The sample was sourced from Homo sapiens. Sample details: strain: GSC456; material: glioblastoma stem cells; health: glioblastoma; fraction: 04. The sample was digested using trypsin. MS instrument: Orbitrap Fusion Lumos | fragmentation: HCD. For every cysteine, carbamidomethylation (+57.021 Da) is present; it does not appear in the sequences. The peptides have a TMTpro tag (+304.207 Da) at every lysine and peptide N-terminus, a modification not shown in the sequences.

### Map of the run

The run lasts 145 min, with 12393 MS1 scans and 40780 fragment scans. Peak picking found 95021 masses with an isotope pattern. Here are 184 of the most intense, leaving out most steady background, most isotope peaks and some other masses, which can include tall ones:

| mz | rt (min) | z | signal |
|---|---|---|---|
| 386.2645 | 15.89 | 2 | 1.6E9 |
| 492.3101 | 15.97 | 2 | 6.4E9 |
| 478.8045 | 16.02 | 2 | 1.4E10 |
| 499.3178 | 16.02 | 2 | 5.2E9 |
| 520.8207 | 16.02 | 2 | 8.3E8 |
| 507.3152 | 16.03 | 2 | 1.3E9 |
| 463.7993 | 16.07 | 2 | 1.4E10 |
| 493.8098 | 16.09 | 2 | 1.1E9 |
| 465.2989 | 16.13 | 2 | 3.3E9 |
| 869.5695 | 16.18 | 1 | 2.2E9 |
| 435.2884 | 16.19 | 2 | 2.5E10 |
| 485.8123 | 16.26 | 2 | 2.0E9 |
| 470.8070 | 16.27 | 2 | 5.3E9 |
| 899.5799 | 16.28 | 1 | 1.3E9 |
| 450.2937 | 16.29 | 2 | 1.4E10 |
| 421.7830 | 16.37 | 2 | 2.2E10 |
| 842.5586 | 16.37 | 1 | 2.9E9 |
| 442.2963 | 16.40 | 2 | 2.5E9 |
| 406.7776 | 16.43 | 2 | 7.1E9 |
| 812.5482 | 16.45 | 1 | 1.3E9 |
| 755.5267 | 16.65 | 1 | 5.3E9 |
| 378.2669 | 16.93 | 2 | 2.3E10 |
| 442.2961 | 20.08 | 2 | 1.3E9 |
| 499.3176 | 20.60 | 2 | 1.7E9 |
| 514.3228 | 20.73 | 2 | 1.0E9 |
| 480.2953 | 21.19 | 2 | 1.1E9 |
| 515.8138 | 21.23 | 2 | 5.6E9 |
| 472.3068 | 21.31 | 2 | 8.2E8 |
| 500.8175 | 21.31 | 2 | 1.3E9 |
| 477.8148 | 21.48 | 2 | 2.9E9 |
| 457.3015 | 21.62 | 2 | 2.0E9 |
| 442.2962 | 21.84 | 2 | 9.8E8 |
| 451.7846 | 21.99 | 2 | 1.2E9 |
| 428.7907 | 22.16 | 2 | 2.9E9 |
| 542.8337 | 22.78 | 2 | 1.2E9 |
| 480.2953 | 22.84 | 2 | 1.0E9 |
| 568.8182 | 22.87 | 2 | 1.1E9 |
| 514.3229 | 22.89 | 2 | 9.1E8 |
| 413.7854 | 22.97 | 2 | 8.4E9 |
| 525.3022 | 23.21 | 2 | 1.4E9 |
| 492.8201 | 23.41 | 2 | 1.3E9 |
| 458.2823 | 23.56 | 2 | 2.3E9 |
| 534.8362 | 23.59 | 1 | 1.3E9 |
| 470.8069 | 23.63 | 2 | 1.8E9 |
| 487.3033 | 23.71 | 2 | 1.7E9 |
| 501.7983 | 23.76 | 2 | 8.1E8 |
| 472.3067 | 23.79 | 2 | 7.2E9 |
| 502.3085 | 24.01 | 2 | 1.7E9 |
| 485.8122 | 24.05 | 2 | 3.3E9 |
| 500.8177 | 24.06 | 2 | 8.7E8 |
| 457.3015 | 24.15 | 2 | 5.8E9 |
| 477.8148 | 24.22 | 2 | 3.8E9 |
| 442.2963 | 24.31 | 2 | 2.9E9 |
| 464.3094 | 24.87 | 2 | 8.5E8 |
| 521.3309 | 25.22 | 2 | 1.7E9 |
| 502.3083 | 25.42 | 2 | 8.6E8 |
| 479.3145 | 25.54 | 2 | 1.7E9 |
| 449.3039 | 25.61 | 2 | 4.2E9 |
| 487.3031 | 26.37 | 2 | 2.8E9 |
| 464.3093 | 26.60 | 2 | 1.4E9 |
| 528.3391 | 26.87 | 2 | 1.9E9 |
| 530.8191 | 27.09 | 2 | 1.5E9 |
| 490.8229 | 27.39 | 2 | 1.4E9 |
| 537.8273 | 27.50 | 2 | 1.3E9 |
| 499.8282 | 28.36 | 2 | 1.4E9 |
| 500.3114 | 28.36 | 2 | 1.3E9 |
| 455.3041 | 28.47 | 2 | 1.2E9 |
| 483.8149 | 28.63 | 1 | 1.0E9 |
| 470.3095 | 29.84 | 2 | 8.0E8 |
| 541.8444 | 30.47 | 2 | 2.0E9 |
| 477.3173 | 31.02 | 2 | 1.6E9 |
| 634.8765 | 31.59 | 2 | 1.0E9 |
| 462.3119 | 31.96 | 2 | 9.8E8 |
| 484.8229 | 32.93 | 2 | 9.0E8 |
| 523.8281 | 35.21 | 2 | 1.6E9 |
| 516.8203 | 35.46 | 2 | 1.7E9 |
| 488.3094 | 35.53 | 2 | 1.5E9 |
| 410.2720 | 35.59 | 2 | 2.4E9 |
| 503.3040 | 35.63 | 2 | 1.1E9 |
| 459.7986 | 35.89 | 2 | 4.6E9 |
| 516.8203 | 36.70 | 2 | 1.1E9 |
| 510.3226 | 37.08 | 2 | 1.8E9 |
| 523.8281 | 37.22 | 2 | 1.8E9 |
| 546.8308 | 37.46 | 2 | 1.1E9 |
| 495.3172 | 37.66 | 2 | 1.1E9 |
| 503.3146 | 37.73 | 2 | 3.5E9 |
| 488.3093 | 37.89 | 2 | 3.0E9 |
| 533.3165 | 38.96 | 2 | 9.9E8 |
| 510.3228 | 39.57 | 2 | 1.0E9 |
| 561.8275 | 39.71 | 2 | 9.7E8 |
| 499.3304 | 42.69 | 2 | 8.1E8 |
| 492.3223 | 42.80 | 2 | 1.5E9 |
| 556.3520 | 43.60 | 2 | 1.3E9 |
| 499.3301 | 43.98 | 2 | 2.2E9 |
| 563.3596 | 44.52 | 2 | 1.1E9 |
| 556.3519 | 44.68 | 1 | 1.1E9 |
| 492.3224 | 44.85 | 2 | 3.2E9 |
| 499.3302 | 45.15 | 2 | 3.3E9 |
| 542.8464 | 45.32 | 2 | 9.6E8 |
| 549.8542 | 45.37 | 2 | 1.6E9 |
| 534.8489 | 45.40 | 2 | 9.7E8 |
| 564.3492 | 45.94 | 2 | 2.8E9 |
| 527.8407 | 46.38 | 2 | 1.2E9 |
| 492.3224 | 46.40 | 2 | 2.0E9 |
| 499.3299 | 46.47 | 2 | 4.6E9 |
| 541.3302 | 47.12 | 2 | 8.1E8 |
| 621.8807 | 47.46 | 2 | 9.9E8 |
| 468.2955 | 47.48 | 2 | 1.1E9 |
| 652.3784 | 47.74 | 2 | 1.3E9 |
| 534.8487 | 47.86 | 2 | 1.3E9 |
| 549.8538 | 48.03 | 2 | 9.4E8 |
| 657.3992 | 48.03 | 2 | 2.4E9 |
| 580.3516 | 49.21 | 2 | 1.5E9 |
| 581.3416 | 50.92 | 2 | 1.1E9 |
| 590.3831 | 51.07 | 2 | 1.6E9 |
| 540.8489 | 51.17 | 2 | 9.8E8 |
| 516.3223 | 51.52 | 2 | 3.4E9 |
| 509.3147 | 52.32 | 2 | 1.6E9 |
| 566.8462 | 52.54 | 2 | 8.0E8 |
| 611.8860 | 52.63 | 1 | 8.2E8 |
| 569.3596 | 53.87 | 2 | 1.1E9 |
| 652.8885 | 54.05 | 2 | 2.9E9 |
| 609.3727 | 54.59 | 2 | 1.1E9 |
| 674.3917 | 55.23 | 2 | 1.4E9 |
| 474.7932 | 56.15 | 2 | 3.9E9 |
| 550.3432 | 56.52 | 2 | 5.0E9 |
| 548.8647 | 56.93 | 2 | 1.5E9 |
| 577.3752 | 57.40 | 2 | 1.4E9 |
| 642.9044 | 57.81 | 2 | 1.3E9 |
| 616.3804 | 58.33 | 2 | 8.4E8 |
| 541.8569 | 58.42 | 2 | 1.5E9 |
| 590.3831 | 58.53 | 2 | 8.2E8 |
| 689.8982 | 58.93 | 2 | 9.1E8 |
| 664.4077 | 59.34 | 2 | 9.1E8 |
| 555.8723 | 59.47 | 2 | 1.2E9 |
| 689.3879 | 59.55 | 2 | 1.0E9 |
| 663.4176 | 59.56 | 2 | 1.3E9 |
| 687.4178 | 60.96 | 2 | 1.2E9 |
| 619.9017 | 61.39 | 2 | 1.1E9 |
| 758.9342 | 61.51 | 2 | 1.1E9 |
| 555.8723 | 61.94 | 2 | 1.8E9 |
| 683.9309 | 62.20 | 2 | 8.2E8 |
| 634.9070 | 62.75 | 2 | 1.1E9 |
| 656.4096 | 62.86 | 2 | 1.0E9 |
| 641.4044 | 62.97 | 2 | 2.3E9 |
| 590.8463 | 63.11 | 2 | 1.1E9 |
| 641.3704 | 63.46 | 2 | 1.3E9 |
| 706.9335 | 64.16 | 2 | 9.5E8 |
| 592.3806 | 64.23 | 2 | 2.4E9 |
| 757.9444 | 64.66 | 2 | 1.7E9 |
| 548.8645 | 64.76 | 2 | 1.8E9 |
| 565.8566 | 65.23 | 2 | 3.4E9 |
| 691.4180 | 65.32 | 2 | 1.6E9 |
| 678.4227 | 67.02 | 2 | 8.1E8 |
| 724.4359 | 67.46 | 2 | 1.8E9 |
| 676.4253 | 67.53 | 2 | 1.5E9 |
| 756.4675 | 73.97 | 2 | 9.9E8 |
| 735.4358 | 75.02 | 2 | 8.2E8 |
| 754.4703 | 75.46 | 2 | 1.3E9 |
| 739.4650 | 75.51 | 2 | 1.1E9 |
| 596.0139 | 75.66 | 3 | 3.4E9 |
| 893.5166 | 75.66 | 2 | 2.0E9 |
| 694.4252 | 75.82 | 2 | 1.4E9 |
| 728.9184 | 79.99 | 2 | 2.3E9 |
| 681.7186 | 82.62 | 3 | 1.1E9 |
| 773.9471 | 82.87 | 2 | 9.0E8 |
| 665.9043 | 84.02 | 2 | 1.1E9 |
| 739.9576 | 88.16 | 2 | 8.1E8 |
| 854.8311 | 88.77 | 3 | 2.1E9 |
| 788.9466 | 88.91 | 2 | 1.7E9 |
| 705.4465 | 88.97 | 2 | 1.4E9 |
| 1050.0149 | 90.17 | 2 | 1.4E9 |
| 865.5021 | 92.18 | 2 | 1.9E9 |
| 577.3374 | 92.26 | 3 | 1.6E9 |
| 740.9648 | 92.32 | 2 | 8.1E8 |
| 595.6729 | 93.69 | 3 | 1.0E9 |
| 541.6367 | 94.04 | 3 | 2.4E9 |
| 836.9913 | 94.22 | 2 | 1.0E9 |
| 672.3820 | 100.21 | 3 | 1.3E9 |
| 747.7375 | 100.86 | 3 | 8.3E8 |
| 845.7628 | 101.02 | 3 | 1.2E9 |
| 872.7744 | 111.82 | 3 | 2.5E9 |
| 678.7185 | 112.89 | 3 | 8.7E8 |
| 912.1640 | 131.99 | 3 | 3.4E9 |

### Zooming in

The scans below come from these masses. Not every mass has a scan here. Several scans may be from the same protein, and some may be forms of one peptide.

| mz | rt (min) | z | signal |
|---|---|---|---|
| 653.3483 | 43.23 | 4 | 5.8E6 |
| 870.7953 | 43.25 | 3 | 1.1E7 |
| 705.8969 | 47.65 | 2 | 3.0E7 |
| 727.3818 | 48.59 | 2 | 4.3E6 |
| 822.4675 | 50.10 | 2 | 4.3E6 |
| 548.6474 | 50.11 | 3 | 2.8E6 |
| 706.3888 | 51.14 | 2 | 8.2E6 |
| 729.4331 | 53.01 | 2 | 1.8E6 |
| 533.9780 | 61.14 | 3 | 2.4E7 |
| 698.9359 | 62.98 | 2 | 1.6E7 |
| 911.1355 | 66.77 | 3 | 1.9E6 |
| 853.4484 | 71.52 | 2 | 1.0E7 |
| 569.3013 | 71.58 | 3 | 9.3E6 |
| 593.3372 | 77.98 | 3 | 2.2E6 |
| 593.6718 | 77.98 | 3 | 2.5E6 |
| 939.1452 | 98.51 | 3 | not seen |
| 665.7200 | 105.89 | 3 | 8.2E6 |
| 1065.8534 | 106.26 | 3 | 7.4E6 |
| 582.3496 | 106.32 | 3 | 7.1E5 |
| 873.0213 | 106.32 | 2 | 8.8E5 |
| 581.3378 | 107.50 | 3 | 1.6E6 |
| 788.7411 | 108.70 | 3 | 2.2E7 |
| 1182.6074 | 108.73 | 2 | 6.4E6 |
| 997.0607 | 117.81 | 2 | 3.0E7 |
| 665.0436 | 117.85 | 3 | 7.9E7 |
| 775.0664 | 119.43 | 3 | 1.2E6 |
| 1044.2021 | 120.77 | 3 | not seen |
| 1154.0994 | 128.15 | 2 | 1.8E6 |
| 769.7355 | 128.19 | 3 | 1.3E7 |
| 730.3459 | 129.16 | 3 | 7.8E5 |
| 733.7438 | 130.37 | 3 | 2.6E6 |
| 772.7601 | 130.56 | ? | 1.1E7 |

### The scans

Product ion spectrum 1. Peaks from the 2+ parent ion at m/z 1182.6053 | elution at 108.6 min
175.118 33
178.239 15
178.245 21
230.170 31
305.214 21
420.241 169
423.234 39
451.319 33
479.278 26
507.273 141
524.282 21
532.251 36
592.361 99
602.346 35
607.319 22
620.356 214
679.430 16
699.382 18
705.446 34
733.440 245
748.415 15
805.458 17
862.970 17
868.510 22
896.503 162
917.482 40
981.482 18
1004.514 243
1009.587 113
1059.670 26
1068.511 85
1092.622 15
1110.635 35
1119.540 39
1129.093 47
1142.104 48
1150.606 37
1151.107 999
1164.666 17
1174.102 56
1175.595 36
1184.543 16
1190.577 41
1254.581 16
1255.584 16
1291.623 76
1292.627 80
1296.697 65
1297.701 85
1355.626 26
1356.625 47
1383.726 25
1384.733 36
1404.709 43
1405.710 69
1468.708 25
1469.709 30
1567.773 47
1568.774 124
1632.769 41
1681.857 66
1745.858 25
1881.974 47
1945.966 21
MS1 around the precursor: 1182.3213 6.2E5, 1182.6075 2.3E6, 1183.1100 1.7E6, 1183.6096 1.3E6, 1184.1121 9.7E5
Best hit: DSIIYLTADSPNVM(ox)TTFR
Posterior probability: 99%
Protein: tRNA methyltransferase 10 homolog C (TRMT10C, Q7L0Y3)
Peak annotations:
mz,ion
175.118,y1+
305.214,cleaved tag
420.241,b1+
423.234,y3+
479.278,a2+
507.273,b2+
524.282,y4+
592.361,a3+
602.346,b3-H2O+
607.319,y5-CH4SO+
620.356,b3+
705.446,a4+
733.440,b4+
868.510,a5+
896.503,b5+
917.482,y8-CH4SO+
981.482,y8+
1004.514,y9-CH4SO+
1009.587,b6+
1068.511,y9+
1092.622,b7-H2O+
1110.635,b7+
1119.540,y10-CH4SO+
1150.606,precursor-CH4SO++
1174.102,precursor-NH3++
1190.577,y11-CH4SO+
1254.581,y11+
1255.584,y11+ isotope
1291.623,y12-CH4SO+
1292.627,y12-CH4SO+ isotope
1296.697,b9+
1297.701,b9+ isotope
1355.626,y12+
1383.726,b10+
1384.733,b10+ isotope
1404.709,y13-CH4SO+
1405.710,y13-CH4SO+ isotope
1468.708,y13+
1469.709,y13+ isotope
1567.773,y14-CH4SO+

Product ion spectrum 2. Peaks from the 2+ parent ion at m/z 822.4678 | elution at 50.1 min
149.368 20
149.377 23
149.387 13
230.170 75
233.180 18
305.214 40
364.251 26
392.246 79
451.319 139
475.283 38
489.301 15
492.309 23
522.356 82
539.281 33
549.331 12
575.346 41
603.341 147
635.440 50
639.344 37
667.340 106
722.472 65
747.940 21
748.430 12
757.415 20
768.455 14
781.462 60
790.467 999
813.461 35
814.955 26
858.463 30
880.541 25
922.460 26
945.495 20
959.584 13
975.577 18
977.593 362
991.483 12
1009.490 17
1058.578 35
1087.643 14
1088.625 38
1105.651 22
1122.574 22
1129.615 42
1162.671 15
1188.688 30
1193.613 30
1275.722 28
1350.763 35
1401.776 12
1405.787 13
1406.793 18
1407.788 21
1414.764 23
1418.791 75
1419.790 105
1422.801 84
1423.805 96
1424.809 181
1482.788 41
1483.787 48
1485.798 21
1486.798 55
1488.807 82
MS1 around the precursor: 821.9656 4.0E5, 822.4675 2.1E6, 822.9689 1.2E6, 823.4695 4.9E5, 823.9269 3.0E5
Best hit: SM(ox)QPGTSLAK
Posterior probability: 99%
Protein: tRNA methyltransferase 10 homolog C (TRMT10C, Q7L0Y3)
Peak annotations:
mz,ion
305.214,cleaved tag
364.251,a1+
392.246,b1+
451.319,y1+
475.283,b2-CH4SO+
489.301,y7++
522.356,y2+
539.281,b2+
603.341,b3-CH4SO+
635.440,y3+
639.344,a3+
667.340,b3+
722.472,y4+
757.415,b5-CH4SO+
790.467,precursor-CH4SO++
813.461,precursor-H2O++
858.463,b6-CH4SO+
880.541,y6+
922.460,b6+
945.495,b7-CH4SO+
959.584,y7-H2O+
977.593,y7+
991.483,b7-H2O+
1009.490,b7+
1058.578,b8-CH4SO+
1087.643,y8-H2O+
1088.625,y8-NH3+
1105.651,y8+
1122.574,b8+
1129.615,b9-CH4SO+
1188.688,y9-CH4SO+
1193.613,b9+

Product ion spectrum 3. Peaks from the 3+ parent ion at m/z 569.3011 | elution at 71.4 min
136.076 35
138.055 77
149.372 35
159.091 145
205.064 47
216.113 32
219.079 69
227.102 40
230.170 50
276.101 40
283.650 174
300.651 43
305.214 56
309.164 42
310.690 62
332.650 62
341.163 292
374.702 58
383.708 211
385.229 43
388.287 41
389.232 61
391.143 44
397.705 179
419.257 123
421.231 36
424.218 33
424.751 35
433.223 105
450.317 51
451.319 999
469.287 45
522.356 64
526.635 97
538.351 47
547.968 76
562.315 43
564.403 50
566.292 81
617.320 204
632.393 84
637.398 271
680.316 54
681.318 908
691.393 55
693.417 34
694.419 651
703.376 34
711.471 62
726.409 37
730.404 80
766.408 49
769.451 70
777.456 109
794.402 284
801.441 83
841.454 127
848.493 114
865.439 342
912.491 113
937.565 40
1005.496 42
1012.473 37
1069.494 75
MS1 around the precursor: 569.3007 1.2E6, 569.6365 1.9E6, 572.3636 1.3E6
Best hit: NM(ox)DIAM(ox)GWK
Posterior probability: 99%
Protein: tRNA methyltransferase 10 homolog C (TRMT10C, Q7L0Y3)
Peak annotations:
mz,ion
159.091,imm(W)
205.064,internal M(ox)G
219.079,internal AM(ox)
276.101,internal AM(ox)G
305.214,cleaved tag
310.690,y2-NH3++
389.232,y4-CH4SO++
391.143,internal M(ox)GW
419.257,b1+
421.231,y4++
451.319,y1+
547.968,precursor-CH4SO+++
566.292,b2+
617.320,b3-CH4SO+
637.398,y2+
681.318,b3+
694.419,y3+
730.404,b4-CH4SO+
766.408,a4+
777.456,y4-CH4SO+
794.402,b4+
801.441,b5-CH4SO+
841.454,y4+
848.493,y5-CH4SO+
865.439,b5+
912.491,y5+
1005.496,b7-CH4SO+
1012.473,b6+
1069.494,b7+

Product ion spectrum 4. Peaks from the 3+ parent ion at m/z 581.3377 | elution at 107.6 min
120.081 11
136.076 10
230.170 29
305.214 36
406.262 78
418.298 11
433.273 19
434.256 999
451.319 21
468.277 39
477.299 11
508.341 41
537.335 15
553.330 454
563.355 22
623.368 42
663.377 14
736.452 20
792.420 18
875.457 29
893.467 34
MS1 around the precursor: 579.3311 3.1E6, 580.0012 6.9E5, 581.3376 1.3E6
Best hit: ATWETILDGK
Posterior probability: 90%
Protein: Polycomb protein SUZ12 (SUZ12, Q15022)
Peak annotations:
mz,ion
305.214,cleaved tag
451.319,y1+
477.299,b2+
508.341,y2+
623.368,y3+
663.377,b3+
736.452,y4+
792.420,b4+
875.457,b5-H2O+
893.467,b5+

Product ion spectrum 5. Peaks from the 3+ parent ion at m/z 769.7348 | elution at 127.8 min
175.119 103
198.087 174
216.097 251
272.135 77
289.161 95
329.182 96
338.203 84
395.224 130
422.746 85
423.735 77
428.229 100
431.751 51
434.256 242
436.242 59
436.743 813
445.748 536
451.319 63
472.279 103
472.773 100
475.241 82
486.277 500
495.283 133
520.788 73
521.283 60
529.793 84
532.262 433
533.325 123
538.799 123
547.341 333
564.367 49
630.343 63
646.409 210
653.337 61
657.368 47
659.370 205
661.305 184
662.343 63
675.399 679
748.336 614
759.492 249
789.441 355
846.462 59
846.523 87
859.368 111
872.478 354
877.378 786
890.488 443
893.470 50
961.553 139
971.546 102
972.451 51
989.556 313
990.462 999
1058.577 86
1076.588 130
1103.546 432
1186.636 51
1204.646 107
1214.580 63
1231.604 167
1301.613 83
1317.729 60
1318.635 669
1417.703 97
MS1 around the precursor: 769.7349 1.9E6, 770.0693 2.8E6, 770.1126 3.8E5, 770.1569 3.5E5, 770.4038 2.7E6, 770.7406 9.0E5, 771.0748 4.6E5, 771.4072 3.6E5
Best hit: ELQNTVSQLLESEGWNR
Posterior probability: 99%
Protein: tRNA methyltransferase 10 homolog C (TRMT10C, Q7L0Y3)
Peak annotations:
mz,ion
175.119,y1+
198.087,internal NT-H2O
216.097,internal NT
272.135,y2-NH3+
289.161,y2+
329.182,internal SQL
434.256,b1+
475.241,y3+
532.262,y4+
547.341,b2+
661.305,y5+
675.399,b3+
748.336,y6+
789.441,b4+
859.368,y7-H2O+
872.478,b5-H2O+
877.378,y7+
890.488,b5+
971.546,b6-H2O+
972.451,y8-H2O+
989.556,b6+
990.462,y8+
1058.577,b7-H2O+
1076.588,b7+
1103.546,y9+
1186.636,b8-H2O+
1204.646,b8+
1214.580,y10-NH3+
1231.604,y10+
1301.613,y11-NH3+
1317.729,b9+
1318.635,y11+
1417.703,y12+

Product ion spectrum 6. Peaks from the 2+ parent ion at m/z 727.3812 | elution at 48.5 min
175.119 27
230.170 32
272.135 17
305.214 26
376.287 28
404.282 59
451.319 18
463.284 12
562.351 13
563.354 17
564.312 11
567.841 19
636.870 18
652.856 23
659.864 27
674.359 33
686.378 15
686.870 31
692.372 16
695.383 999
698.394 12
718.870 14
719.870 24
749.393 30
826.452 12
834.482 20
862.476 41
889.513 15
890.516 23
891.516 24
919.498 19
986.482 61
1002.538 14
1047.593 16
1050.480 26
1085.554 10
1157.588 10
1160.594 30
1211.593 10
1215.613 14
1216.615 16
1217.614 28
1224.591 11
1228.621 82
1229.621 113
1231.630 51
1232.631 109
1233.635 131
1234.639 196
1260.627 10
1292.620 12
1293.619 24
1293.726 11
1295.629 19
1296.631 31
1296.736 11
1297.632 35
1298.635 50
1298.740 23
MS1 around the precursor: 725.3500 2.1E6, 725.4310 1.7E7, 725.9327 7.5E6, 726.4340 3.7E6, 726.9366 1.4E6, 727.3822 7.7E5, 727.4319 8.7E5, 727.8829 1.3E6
Best hit: VCQGIGM(ox)VNR
Posterior probability: 90%
Protein: Peptidyl-prolyl cis-trans isomerase-like 1 (PPIL1, Q9Y3C6)
Peak annotations:
mz,ion
175.119,y1+
272.135,y2-NH3+
305.214,cleaved tag
376.287,a1+
404.282,b1+
564.312,b2+
674.359,b3-H2O+
692.372,b3+
695.383,precursor-CH4SO++
698.394,y7-CH4SO+
718.870,precursor-NH3++
749.393,b4+
826.452,y8-CH4SO+
834.482,a5+
862.476,b5+
919.498,b6+
986.482,y9-CH4SO+
1002.538,b7-CH4SO+
1050.480,y9+

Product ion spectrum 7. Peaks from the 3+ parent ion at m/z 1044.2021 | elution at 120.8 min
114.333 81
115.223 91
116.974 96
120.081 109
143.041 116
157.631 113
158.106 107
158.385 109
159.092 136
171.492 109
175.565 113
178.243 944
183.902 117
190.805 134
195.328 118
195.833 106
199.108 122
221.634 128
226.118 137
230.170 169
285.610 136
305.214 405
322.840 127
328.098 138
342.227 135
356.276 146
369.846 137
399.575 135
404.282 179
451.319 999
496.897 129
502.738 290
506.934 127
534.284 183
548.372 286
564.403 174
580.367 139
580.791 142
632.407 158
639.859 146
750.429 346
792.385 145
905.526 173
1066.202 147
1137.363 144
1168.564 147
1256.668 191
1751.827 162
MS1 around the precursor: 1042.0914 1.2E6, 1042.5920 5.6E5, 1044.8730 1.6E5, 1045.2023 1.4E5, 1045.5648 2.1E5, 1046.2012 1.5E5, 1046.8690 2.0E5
Best hit: no confident match

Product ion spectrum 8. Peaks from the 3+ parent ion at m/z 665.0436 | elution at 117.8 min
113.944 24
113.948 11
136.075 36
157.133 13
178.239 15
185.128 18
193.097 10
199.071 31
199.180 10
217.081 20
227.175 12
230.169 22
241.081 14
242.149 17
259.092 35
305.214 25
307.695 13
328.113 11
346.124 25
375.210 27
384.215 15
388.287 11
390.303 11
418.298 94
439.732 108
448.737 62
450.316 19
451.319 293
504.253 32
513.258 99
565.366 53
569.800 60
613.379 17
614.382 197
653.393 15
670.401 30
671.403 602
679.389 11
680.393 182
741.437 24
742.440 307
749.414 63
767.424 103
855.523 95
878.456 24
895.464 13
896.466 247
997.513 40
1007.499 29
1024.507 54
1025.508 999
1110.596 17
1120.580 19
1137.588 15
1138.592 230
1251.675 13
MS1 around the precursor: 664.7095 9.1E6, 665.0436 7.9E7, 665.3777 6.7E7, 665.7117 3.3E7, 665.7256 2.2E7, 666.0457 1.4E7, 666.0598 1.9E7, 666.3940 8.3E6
Best hit: IFDSEEILAGYK
Posterior probability: 99%
Protein: Asparagine--tRNA ligase, cytoplasmic (NARS1, O43776)
Peak annotations:
mz,ion
136.075,imm(Y)
157.133,internal LA-CO
185.128,internal LA
199.071,internal SE-H2O
199.180,internal IL-CO
217.081,internal SE
227.175,internal IL
241.081,internal EE-H2O
242.149,internal LAG
259.092,internal EE
305.214,cleaved tag
307.695,y2++
328.113,internal SEE-H2O
346.124,internal SEE
390.303,a1+
418.298,b1+
451.319,y1+
565.366,b2+
614.382,y2+
653.393,y3-H2O+
671.403,y3+
680.393,b3+
742.440,y4+
749.414,b4-H2O+
767.424,b4+
855.523,y5+
878.456,b5-H2O+
896.466,b5+
997.513,a6+
1007.499,b6-H2O+
1025.508,b6+
1110.596,a7+
1120.580,b7-H2O+
1138.592,b7+
1251.675,b8+

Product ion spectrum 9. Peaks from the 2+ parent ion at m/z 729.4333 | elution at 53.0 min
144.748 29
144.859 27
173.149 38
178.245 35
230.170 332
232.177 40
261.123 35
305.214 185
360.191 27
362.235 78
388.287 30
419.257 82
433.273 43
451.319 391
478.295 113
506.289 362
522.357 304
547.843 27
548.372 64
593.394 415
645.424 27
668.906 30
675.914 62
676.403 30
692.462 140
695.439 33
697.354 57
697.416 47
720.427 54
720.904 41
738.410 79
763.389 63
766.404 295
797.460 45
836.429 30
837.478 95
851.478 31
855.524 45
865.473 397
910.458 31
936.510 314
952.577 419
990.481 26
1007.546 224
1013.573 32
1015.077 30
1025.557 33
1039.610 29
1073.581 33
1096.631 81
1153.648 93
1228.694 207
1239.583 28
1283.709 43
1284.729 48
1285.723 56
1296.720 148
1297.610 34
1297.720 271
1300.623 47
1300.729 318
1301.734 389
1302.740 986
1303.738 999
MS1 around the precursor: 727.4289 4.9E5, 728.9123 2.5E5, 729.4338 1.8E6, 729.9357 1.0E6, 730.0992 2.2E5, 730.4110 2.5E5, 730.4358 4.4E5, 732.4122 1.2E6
Best hit: GGSPYVAAK
Posterior probability: 99%
Protein: DnaJ homolog subfamily C member 15 (DNAJC15, Q9Y5T4)
Peak annotations:
mz,ion
261.123,internal PY
305.214,cleaved tag
360.191,internal PYV
362.235,b1+
419.257,b2+
451.319,y1+
478.295,a3+
506.289,b3+
522.357,y2+
593.394,y3+
692.462,y4+
720.427,precursor-H2O++
738.410,a5+
766.404,b5+
837.478,a6+
855.524,y5+
865.473,b6+
936.510,b7+
952.577,y6+
1007.546,b8+
1039.610,y7+
1096.631,y8+

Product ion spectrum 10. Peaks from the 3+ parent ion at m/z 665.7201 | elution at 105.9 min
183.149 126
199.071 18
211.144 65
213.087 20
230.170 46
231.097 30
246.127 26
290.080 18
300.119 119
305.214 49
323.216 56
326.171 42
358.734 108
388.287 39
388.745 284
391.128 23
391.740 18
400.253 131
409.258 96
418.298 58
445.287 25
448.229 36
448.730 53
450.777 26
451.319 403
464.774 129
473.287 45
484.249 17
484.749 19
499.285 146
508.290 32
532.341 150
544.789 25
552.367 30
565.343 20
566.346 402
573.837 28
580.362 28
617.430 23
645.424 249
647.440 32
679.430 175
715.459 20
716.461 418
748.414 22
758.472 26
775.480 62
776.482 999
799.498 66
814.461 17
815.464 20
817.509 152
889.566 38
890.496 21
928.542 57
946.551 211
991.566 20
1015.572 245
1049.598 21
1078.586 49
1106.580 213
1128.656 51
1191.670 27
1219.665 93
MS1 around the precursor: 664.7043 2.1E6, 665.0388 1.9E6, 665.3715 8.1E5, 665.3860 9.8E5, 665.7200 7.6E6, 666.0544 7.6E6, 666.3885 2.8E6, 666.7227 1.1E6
Best hit: LNLATECLPLDK
Posterior probability: 99%
Protein: tRNA methyltransferase 10 homolog C (TRMT10C, Q7L0Y3)
Peak annotations:
mz,ion
183.149,internal LP-CO
211.144,internal LP
213.087,internal TE-H2O
231.097,internal TE
290.080,internal EC
305.214,cleaved tag
326.171,internal PLD
388.745,y4++
391.128,internal TEC
418.298,b1+
445.287,y5++
451.319,y1+
532.341,b2+
566.346,y2+
617.430,a3+
645.424,b3+
679.430,y3+
716.461,b4+
758.472,y4-H2O+
776.482,y4+
799.498,b5-H2O+
817.509,b5+
889.566,y5+
928.542,b6-H2O+
946.551,b6+
1049.598,y6+
1078.586,a7+
1106.580,b7+
1191.670,a8+
1219.665,b8+

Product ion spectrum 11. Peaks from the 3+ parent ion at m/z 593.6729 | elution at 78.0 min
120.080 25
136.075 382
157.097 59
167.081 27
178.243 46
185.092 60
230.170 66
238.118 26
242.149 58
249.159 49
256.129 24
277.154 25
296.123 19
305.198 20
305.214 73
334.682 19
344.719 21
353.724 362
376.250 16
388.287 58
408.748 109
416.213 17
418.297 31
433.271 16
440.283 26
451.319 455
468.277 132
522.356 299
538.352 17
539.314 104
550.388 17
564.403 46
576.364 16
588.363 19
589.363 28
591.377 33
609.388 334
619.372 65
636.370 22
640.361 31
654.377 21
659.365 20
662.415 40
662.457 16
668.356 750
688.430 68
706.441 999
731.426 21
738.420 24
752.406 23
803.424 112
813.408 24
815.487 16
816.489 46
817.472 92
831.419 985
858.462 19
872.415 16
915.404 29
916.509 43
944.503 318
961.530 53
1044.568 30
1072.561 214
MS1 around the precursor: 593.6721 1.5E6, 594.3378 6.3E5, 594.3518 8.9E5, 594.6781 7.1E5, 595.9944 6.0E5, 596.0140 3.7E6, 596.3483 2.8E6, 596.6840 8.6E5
Best hit: YAEYLQPSAK with an M+1 precursor
Posterior probability: 99%
Protein: DnaJ homolog subfamily C member 15 (DNAJC15, Q9Y5T4)
Peak annotations:
mz,ion
136.075,imm(Y)
157.097,internal PS-CO
167.081,internal PS-H2O
185.092,internal PS
238.118,internal PSA-H2O
242.149,internal LQ
249.159,internal YL-CO
256.129,internal PSA
277.154,internal YL
305.198,y3++
305.214,cleaved tag
344.719,y4-H2O++
353.724,y4++
408.748,y5-H2O++
440.283,a1+
451.319,y1+
468.277,b1+
522.356,y2+
539.314,b2+
591.377,y3-H2O+
609.388,y3+
640.361,a3+
668.356,b3+
688.430,y4-H2O+
706.441,y4+
803.424,a4+
813.408,b4-H2O+
816.489,y5-H2O+
817.472,y5-NH3+
831.419,b4+
916.509,a5+
944.503,b5+
1044.568,a6+
1072.561,b6+

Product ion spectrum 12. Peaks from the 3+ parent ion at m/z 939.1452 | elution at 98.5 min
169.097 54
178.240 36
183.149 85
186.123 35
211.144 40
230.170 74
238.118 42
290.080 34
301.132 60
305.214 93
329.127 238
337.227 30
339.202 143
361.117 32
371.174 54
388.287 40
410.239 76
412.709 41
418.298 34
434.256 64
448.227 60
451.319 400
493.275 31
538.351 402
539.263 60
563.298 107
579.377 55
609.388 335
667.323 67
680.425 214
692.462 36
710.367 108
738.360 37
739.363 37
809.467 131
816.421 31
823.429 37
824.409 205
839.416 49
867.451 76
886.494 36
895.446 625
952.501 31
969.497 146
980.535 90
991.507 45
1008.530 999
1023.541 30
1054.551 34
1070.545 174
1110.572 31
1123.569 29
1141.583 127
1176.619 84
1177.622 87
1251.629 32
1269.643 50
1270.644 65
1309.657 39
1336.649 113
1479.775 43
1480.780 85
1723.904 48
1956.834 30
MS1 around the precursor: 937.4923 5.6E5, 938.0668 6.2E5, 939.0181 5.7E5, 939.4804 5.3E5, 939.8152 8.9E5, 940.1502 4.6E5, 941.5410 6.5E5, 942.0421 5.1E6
Best hit: EEFNALPACPIQATCEAASK
Posterior probability: 99%
Protein: Receptor-type tyrosine-protein phosphatase alpha (PTPRA, P18433)
Peak annotations:
mz,ion
169.097,internal PA
183.149,internal LP-CO
211.144,internal LP
290.080,internal CE
305.214,cleaved tag
329.127,internal PAC
339.202,internal PIQ
361.117,internal CEA
371.174,internal CPI
410.239,internal PIQA
434.256,b1+
451.319,y1+
538.351,y2+
539.263,internal PACPI
563.298,b2+
609.388,y3+
667.323,internal PACPIQ
680.425,y4+
710.367,b3+
809.467,y5+
824.409,b4+
867.451,a5+
895.446,b5+
969.497,y6+
980.535,a6+
991.507,b6-NH3+
1008.530,b6+
1070.545,y7+
1123.569,y8-H2O+
1141.583,y8+
1176.619,b8+
1177.622,b8+ isotope
1251.629,y9-H2O+
1269.643,y9+
1270.644,y9+ isotope
1336.649,b9+
1479.775,y11+

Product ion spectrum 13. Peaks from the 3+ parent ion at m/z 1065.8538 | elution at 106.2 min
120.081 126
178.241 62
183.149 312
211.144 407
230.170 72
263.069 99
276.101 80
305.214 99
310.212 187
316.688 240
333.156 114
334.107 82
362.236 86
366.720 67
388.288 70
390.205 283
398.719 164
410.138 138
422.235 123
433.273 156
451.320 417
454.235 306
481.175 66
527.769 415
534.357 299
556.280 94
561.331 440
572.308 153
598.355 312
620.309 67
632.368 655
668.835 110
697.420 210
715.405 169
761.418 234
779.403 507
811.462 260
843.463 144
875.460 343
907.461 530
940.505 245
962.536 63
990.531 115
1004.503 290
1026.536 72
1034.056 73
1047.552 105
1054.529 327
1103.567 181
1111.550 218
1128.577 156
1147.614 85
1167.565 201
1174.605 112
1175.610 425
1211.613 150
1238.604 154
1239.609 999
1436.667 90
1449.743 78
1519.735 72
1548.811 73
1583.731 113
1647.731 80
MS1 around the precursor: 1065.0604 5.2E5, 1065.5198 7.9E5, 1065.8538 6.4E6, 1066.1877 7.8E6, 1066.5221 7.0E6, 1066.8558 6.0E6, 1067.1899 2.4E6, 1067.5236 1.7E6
Best hit: GAQAM(ox)QFGQPLVFDMAYENYM(diox)K
Posterior probability: 50%
Not ruled out: GAQAM(ox)QFGQPLVFDM(diox)AYENYMK (confidence 35%)
Protein: tRNA methyltransferase 10 homolog C (TRMT10C, Q7L0Y3)
Peak annotations under the best match:
mz,ion
120.081,imm(F)
305.214,cleaved tag
310.212,internal PLV
333.156,internal QFG
362.236,b1+
433.273,b2+
451.320,y1+
481.175,internal DMAY
561.331,b3+
572.308,internal PLVFD
632.368,b4+
715.405,b5-CH4SO+
779.403,b5+
843.463,b6-CH4SO+
907.461,b6+
990.531,b7-CH4SO+
1026.536,a7+
1047.552,b8-CH4SO+
1054.529,b7+
1111.550,b8+
1175.610,b9-CH4SO+
1211.613,a9+
1239.609,b9+
1449.743,b11+
1548.811,b12+
1647.731,y10+

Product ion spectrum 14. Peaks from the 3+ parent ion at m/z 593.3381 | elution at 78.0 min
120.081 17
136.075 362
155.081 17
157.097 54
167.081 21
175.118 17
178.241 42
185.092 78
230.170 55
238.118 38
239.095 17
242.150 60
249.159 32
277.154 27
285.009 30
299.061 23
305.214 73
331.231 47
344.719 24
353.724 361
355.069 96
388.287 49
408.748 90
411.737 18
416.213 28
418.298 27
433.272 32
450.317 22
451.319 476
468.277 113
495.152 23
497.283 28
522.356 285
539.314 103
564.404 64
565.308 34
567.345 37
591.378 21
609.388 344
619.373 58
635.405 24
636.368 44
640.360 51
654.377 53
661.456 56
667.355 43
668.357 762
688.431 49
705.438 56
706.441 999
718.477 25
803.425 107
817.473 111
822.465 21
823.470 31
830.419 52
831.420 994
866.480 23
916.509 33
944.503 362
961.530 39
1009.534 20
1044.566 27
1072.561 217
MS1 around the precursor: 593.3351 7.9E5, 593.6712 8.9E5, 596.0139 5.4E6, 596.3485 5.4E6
Best hit: YAEYLQPSAK
Posterior probability: 99%
Protein: DnaJ homolog subfamily C member 15 (DNAJC15, Q9Y5T4)
Peak annotations:
mz,ion
136.075,imm(Y)
157.097,internal PS-CO
167.081,internal PS-H2O
185.092,internal PS
242.150,internal LQ
249.159,internal YL-CO
277.154,internal YL
305.214,cleaved tag
344.719,y4-H2O++
353.724,y4++
408.748,y5-H2O++
451.319,y1+
468.277,b1+
522.356,y2+
539.314,b2+
591.378,y3-H2O+
609.388,y3+
640.360,a3+
668.357,b3+
688.431,y4-H2O+
706.441,y4+
803.425,a4+
817.473,y5-NH3+
831.420,b4+
916.509,a5+
944.503,b5+
1044.566,a6+
1072.561,b6+

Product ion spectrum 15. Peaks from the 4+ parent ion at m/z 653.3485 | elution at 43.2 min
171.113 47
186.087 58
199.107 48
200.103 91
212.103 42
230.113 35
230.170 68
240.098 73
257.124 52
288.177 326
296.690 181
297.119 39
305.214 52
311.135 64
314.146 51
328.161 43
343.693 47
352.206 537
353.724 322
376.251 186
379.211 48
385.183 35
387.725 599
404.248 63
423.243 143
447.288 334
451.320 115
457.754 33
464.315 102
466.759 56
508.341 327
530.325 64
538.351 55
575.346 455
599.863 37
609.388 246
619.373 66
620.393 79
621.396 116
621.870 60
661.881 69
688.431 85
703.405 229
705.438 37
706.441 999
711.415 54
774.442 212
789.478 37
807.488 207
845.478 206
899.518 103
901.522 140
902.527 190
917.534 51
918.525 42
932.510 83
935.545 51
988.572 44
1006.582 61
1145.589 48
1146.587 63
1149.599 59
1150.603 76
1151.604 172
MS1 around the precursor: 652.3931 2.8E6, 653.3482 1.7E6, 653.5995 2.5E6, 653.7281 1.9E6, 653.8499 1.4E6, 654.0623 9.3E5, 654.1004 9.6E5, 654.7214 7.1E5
Best hit: AAQQAASSSGQGQQAQTPTGK
Posterior probability: 99%
Protein: Casein kinase I isoform alpha (CSNK1A1, P48729)
Peak annotations:
mz,ion
171.113,internal TP-CO
186.087,internal GQ
199.107,internal TP
200.103,internal AQ
212.103,internal QT-H2O
230.113,internal QT
257.124,internal QQ
305.214,cleaved tag
314.146,internal QGQ
328.161,internal AQQ
353.724,y4++
376.251,b1+
385.183,internal GQQA
404.248,y5++
447.288,b2+
451.320,y1+
508.341,y2+
575.346,b3+
609.388,y3+
688.431,y4-H2O+
703.405,b4+
706.441,y4+
774.442,b5+
789.478,y5-H2O+
807.488,y5+
845.478,b6+
917.534,y6-H2O+
918.525,y6-NH3+
932.510,b7+
935.545,y6+
988.572,y7-H2O+
1006.582,y7+
1145.589,b10-H2O+
1146.587,b10-H2O+ isotope

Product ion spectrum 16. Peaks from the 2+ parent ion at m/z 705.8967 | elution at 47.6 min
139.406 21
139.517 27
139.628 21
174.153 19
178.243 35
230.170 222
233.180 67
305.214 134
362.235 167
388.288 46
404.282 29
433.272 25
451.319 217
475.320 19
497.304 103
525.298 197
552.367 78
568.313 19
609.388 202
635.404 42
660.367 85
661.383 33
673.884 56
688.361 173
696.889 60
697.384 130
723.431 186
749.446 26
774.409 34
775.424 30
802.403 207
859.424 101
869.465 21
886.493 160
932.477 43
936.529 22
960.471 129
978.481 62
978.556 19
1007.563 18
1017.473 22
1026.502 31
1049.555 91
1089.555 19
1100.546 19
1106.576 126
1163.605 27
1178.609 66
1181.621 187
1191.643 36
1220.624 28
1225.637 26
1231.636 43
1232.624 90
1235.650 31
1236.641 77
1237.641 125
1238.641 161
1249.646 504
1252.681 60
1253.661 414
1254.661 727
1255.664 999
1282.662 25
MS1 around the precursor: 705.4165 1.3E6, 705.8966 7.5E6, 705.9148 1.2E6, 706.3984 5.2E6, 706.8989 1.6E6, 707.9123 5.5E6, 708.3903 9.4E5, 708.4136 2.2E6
Best hit: GYYNGTK
Posterior probability: 99%
Protein: Peptidyl-prolyl cis-trans isomerase-like 1 (PPIL1, Q9Y3C6)
Peak annotations:
mz,ion
305.214,cleaved tag
362.235,b1+
451.319,y1+
497.304,a2+
525.298,b2+
552.367,y2+
609.388,y3+
660.367,a3+
688.361,b3+
696.889,precursor-H2O++
697.384,precursor-NH3++
723.431,y4+
774.409,a4+
802.403,b4+
859.424,b5+
869.465,y5-NH3+
886.493,y5+
932.477,a6+
960.471,b6+
1049.555,y6+

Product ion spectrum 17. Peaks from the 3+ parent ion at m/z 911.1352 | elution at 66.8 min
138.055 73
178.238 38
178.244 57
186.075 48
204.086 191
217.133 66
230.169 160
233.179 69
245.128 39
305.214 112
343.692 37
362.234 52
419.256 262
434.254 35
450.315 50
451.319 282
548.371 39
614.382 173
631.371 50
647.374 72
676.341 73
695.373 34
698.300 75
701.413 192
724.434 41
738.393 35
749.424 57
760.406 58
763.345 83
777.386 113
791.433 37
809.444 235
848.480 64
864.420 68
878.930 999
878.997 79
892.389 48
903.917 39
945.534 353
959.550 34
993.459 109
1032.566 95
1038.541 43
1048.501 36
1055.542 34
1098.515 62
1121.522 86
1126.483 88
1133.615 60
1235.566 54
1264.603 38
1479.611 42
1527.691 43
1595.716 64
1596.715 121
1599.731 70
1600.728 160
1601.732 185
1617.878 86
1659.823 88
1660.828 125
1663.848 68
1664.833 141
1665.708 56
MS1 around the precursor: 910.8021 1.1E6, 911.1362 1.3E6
Best hit: unassigned

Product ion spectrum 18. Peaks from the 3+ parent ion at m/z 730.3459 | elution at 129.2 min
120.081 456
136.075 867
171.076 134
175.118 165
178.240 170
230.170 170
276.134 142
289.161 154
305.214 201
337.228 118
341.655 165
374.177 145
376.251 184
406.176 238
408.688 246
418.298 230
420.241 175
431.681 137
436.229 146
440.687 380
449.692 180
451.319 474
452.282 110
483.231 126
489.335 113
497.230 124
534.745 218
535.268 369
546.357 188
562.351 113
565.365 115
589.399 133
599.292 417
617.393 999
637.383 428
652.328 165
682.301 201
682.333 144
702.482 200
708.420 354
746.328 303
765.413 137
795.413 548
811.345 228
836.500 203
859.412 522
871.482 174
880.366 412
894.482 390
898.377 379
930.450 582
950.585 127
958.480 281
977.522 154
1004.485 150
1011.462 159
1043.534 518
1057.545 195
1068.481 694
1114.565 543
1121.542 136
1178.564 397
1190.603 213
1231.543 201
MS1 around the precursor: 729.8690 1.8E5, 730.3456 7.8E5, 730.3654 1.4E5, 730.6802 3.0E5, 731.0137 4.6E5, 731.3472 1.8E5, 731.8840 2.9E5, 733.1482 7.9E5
Best hit: DDM(ox)ESLGYVLM(ox)YFNR
Posterior probability: 99%
Protein: Casein kinase I isoform alpha (CSNK1A1, P48729)
Peak annotations:
mz,ion
120.081,imm(F)
136.075,imm(Y)
175.118,y1+
289.161,y2+
305.214,cleaved tag
420.241,b1+
436.229,y3+
535.268,b2+
599.292,y4+
682.301,b3+
682.333,y5-CH4SO+
746.328,y5+
795.413,y6-CH4SO+
811.345,b4+
859.412,y6+
880.366,b5-H2O+
894.482,y7-CH4SO+
898.377,b5+
958.480,y7+
1004.485,b7-CH4SO+
1011.462,b6+
1057.545,y8-CH4SO+
1068.481,b7+
1114.565,y9-CH4SO+
1121.542,y8+
1178.564,y9+
1231.543,b8+

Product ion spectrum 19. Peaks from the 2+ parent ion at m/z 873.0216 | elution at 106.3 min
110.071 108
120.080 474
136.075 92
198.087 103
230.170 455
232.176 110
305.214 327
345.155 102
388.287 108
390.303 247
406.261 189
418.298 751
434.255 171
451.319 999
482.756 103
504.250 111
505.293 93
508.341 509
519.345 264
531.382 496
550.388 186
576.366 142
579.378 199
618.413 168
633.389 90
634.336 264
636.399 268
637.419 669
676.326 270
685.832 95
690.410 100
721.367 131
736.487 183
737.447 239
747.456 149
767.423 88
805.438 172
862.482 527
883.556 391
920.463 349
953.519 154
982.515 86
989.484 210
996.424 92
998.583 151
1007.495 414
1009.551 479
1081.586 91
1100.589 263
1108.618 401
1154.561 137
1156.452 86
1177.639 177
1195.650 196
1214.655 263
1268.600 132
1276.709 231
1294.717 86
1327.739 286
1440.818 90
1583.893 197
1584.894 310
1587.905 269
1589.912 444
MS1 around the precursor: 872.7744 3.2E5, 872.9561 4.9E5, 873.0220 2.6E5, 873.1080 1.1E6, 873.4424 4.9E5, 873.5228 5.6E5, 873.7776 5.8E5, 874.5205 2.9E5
Best hit: LLSEDFVSVK
Posterior probability: 99%
Protein: Spermatogenesis-associated protein 20 (SPATA20, Q8TB22)
Peak annotations:
mz,ion
120.080,imm(F)
305.214,cleaved tag
390.303,a1+
418.298,b1+
451.319,y1+
531.382,b2+
550.388,y2+
618.413,b3+
637.419,y3+
736.487,y4+
747.456,b4+
862.482,b5+
883.556,y5+
998.583,y6+
1009.551,b6+
1108.618,b7+
1177.639,b8-H2O+
1195.650,b8+
1214.655,y8+
1276.709,b9-H2O+
1294.717,b9+
1327.739,y9+

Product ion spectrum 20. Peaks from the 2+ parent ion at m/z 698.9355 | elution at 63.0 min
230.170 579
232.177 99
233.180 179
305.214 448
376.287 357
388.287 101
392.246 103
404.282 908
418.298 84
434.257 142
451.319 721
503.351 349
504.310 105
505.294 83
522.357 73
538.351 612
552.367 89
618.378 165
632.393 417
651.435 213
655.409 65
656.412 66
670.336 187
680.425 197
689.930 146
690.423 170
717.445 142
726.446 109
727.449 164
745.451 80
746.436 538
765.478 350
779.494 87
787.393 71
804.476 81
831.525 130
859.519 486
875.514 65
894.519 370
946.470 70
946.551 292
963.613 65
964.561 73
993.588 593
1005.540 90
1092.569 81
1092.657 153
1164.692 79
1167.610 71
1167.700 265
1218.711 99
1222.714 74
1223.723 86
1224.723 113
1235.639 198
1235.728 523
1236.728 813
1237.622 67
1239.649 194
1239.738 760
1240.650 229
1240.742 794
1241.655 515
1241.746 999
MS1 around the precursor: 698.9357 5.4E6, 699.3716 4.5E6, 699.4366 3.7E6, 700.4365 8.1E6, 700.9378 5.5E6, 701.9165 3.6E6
Best hit: EALVSAAK
Posterior probability: 85%
Protein: Coiled-coil domain-containing protein 91 (CCDC91, Q7Z6B0)
Peak annotations:
mz,ion
305.214,cleaved tag
434.257,b1+
451.319,y1+
505.294,b2+
522.357,y2+
618.378,b3+
680.425,y4+
689.930,precursor-H2O++
690.423,precursor-NH3++
717.445,b4+
779.494,y5+
804.476,b5+
875.514,b6+
946.551,b7+
963.613,y7+
Probably co-isolated: VVENISK [z=2] - b2+ 503.351, y2+ 538.351, b3+ 632.393, y3+ 651.435, b4+ 746.436, y4+ 765.478, b5+ 859.519, y5+ 894.519, y6+ 993.588

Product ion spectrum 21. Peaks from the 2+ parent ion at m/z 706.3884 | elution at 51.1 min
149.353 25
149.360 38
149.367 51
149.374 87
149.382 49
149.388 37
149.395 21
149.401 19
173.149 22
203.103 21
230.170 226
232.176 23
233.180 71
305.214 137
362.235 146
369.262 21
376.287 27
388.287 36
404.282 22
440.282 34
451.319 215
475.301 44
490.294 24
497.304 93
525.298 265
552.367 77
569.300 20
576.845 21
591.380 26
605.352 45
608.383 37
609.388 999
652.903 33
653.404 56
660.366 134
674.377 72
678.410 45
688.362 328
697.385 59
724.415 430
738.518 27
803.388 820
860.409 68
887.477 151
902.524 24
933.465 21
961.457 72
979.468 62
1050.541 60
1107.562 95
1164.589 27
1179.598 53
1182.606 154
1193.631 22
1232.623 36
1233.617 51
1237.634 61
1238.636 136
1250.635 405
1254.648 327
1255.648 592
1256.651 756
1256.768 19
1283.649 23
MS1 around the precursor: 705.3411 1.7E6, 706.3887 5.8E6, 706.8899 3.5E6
Against scan 16, the neutral mass is about 0.98 Da heavier. Recurring here: scan 16's b1+, b2+, b3+, y1+, y2+ and y3+. Moved by the same mass: scan 16's b4+ to 803.388, b5+ to 860.409, b6+ to 961.457, y4+ to 724.415, y5+ to 887.477.
Best hit: GYYN(deam)GTK
Posterior probability: 99%
Protein: Peptidyl-prolyl cis-trans isomerase-like 1 (PPIL1, Q9Y3C6)
Peak annotations:
mz,ion
305.214,cleaved tag
362.235,b1+
451.319,y1+
497.304,a2+
525.298,b2+
552.367,y2+
591.380,y3-H2O+
609.388,y3+
660.366,a3+
688.362,b3+
697.385,precursor-H2O++
724.415,y4+
803.388,b4+
860.409,b5+
887.477,y5+
933.465,a6+
961.457,b6+
1050.541,y6+

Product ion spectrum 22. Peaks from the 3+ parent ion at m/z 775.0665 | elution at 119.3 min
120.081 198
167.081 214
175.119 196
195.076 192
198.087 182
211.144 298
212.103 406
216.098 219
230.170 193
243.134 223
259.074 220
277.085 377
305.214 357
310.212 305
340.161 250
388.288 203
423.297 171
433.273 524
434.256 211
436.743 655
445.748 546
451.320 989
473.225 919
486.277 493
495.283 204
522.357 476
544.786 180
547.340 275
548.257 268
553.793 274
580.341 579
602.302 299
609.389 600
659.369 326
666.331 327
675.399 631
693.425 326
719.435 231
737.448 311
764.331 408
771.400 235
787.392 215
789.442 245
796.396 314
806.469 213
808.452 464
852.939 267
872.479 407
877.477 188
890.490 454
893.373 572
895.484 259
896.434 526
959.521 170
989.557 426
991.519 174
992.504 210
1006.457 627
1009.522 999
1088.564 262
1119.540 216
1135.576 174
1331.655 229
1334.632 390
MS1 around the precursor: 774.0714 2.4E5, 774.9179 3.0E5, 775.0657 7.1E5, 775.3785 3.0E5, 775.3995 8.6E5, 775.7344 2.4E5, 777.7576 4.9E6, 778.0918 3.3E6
Compared with scan 5, the neutral mass is about 16.00 Da heavier. The peaks in common include that scan's b1+, b2+, b3+, b4+, b5+, b6+ and y1+. Moved by the same mass: scan 5's y4+ to 548.257, y6+ to 764.331, y7+ to 893.373, y8+ to 1006.457, y9+ to 1119.540.
Best hit: ELQNTVSQLLESEGW(ox)NR
Posterior probability: 70%
Protein: tRNA methyltransferase 10 homolog C (TRMT10C, Q7L0Y3), if the peptide is right
Peak annotations:
mz,ion
175.119,y1+
305.214,cleaved tag
434.256,b1+
473.225,y3-H2O+
547.340,b2+
548.257,y4+
675.399,b3+
764.331,y6+
789.442,b4+
872.479,b5-H2O+
890.490,b5+
893.373,y7+
989.557,b6+
1006.457,y8+
1119.540,y9+
1334.632,y11+

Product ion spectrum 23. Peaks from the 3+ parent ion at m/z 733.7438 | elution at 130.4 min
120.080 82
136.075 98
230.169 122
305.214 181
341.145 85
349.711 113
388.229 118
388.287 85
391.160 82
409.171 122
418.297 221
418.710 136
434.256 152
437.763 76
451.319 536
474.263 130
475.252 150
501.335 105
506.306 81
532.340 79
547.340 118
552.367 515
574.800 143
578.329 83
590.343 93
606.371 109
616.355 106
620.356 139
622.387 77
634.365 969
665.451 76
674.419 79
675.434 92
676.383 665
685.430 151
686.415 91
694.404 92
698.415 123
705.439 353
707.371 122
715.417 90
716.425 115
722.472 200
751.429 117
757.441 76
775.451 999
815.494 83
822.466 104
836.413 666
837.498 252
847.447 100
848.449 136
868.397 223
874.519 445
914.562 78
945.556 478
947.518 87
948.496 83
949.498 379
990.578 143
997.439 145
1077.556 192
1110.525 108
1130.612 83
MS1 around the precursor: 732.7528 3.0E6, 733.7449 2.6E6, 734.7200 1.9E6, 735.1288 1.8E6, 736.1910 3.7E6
Best hit: LCEELQATLDGLTK
Posterior probability: 99%
Protein: Cyclin-dependent kinase 2-interacting protein (CINP, Q9BW66)
Peak annotations:
mz,ion
305.214,cleaved tag
418.297,b1+
451.319,y1+
552.367,y2+
578.329,b2+
665.451,y3+
705.439,y4-NH3+
707.371,b3+
722.472,y4+
836.413,b4+
837.498,y5+
949.498,b5+
1077.556,b6+

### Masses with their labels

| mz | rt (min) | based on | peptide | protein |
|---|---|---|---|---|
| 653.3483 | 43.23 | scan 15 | AAQQAASSSGQGQQAQTPTGK | CSNK1A1 |
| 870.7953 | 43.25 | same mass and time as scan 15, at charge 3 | AAQQAASSSGQGQQAQTPTGK | CSNK1A1 |
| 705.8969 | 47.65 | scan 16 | GYYNGTK | PPIL1 |
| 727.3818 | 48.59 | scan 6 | VCQGIGM(ox)VNR | PPIL1 |
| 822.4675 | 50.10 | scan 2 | SM(ox)QPGTSLAK | TRMT10C |
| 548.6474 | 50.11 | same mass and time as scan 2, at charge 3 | SM(ox)QPGTSLAK | TRMT10C |
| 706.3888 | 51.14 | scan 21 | GYYN(deam)GTK | PPIL1 |
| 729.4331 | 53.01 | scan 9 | GGSPYVAAK | DNAJC15 |
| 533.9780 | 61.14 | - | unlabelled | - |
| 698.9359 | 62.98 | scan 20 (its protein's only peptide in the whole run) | EALVSAAK | CCDC91 (rests on one peptide) |
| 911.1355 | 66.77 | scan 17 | unlabelled | - |
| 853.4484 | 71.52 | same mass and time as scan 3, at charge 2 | NM(ox)DIAM(ox)GWK | TRMT10C |
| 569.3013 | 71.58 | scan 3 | NM(ox)DIAM(ox)GWK | TRMT10C |
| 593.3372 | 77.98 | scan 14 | YAEYLQPSAK | DNAJC15 |
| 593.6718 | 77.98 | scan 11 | YAEYLQPSAK with an M+1 precursor | DNAJC15 |
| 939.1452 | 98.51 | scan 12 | EEFNALPACPIQATCEAASK | PTPRA |
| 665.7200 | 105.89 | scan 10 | LNLATECLPLDK | TRMT10C |
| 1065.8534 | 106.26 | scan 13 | GAQAM(ox)QFGQPLVFDMAYENYM(diox)K (site uncertain) | TRMT10C |
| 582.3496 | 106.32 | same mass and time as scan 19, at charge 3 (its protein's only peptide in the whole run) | LLSEDFVSVK | SPATA20 (rests on one peptide) |
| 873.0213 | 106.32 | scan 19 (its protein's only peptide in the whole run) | LLSEDFVSVK | SPATA20 (rests on one peptide) |
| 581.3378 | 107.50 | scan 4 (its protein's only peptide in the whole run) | ATWETILDGK | SUZ12 (rests on one peptide) |
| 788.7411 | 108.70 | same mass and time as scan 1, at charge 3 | DSIIYLTADSPNVM(ox)TTFR | TRMT10C |
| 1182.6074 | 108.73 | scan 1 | DSIIYLTADSPNVM(ox)TTFR | TRMT10C |
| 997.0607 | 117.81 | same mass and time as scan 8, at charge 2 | IFDSEEILAGYK | NARS1 |
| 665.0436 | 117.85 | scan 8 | IFDSEEILAGYK | NARS1 |
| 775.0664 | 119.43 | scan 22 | ELQNTVSQLLESEGW(ox)NR (uncertain) | TRMT10C, if the peptide is right |
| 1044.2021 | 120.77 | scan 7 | unlabelled | - |
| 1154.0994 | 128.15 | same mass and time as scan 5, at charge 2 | ELQNTVSQLLESEGWNR | TRMT10C |
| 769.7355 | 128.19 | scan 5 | ELQNTVSQLLESEGWNR | TRMT10C |
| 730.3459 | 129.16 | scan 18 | DDM(ox)ESLGYVLM(ox)YFNR | CSNK1A1 |
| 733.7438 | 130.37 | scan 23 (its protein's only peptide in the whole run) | LCEELQATLDGLTK | CINP (rests on one peptide) |
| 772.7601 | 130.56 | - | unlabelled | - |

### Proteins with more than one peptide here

- Scans 1, 2, 3, 5, 10 and 13: 6 peptides of tRNA methyltransferase 10 homolog C (TRMT10C, Q7L0Y3). These scans cover residues 186-216, 219-235, 285-302, 316-325 and 329-340 of its 403 residues. Scan 22 may belong here too.
- Scans 6, 16 and 21: 2 peptides of Peptidyl-prolyl cis-trans isomerase-like 1 (PPIL1, Q9Y3C6). These scans cover residues 46-52 and 132-141 of its 166 residues.
- Scans 9, 11 and 14: 2 peptides of DnaJ homolog subfamily C member 15 (DNAJC15, Q9Y5T4). These scans cover residues 16-25 and 128-136 of its 150 residues.
- Scans 15 and 18: 2 peptides of Casein kinase I isoform alpha (CSNK1A1, P48729). These scans cover residues 202-216 and 305-325 of its 337 residues.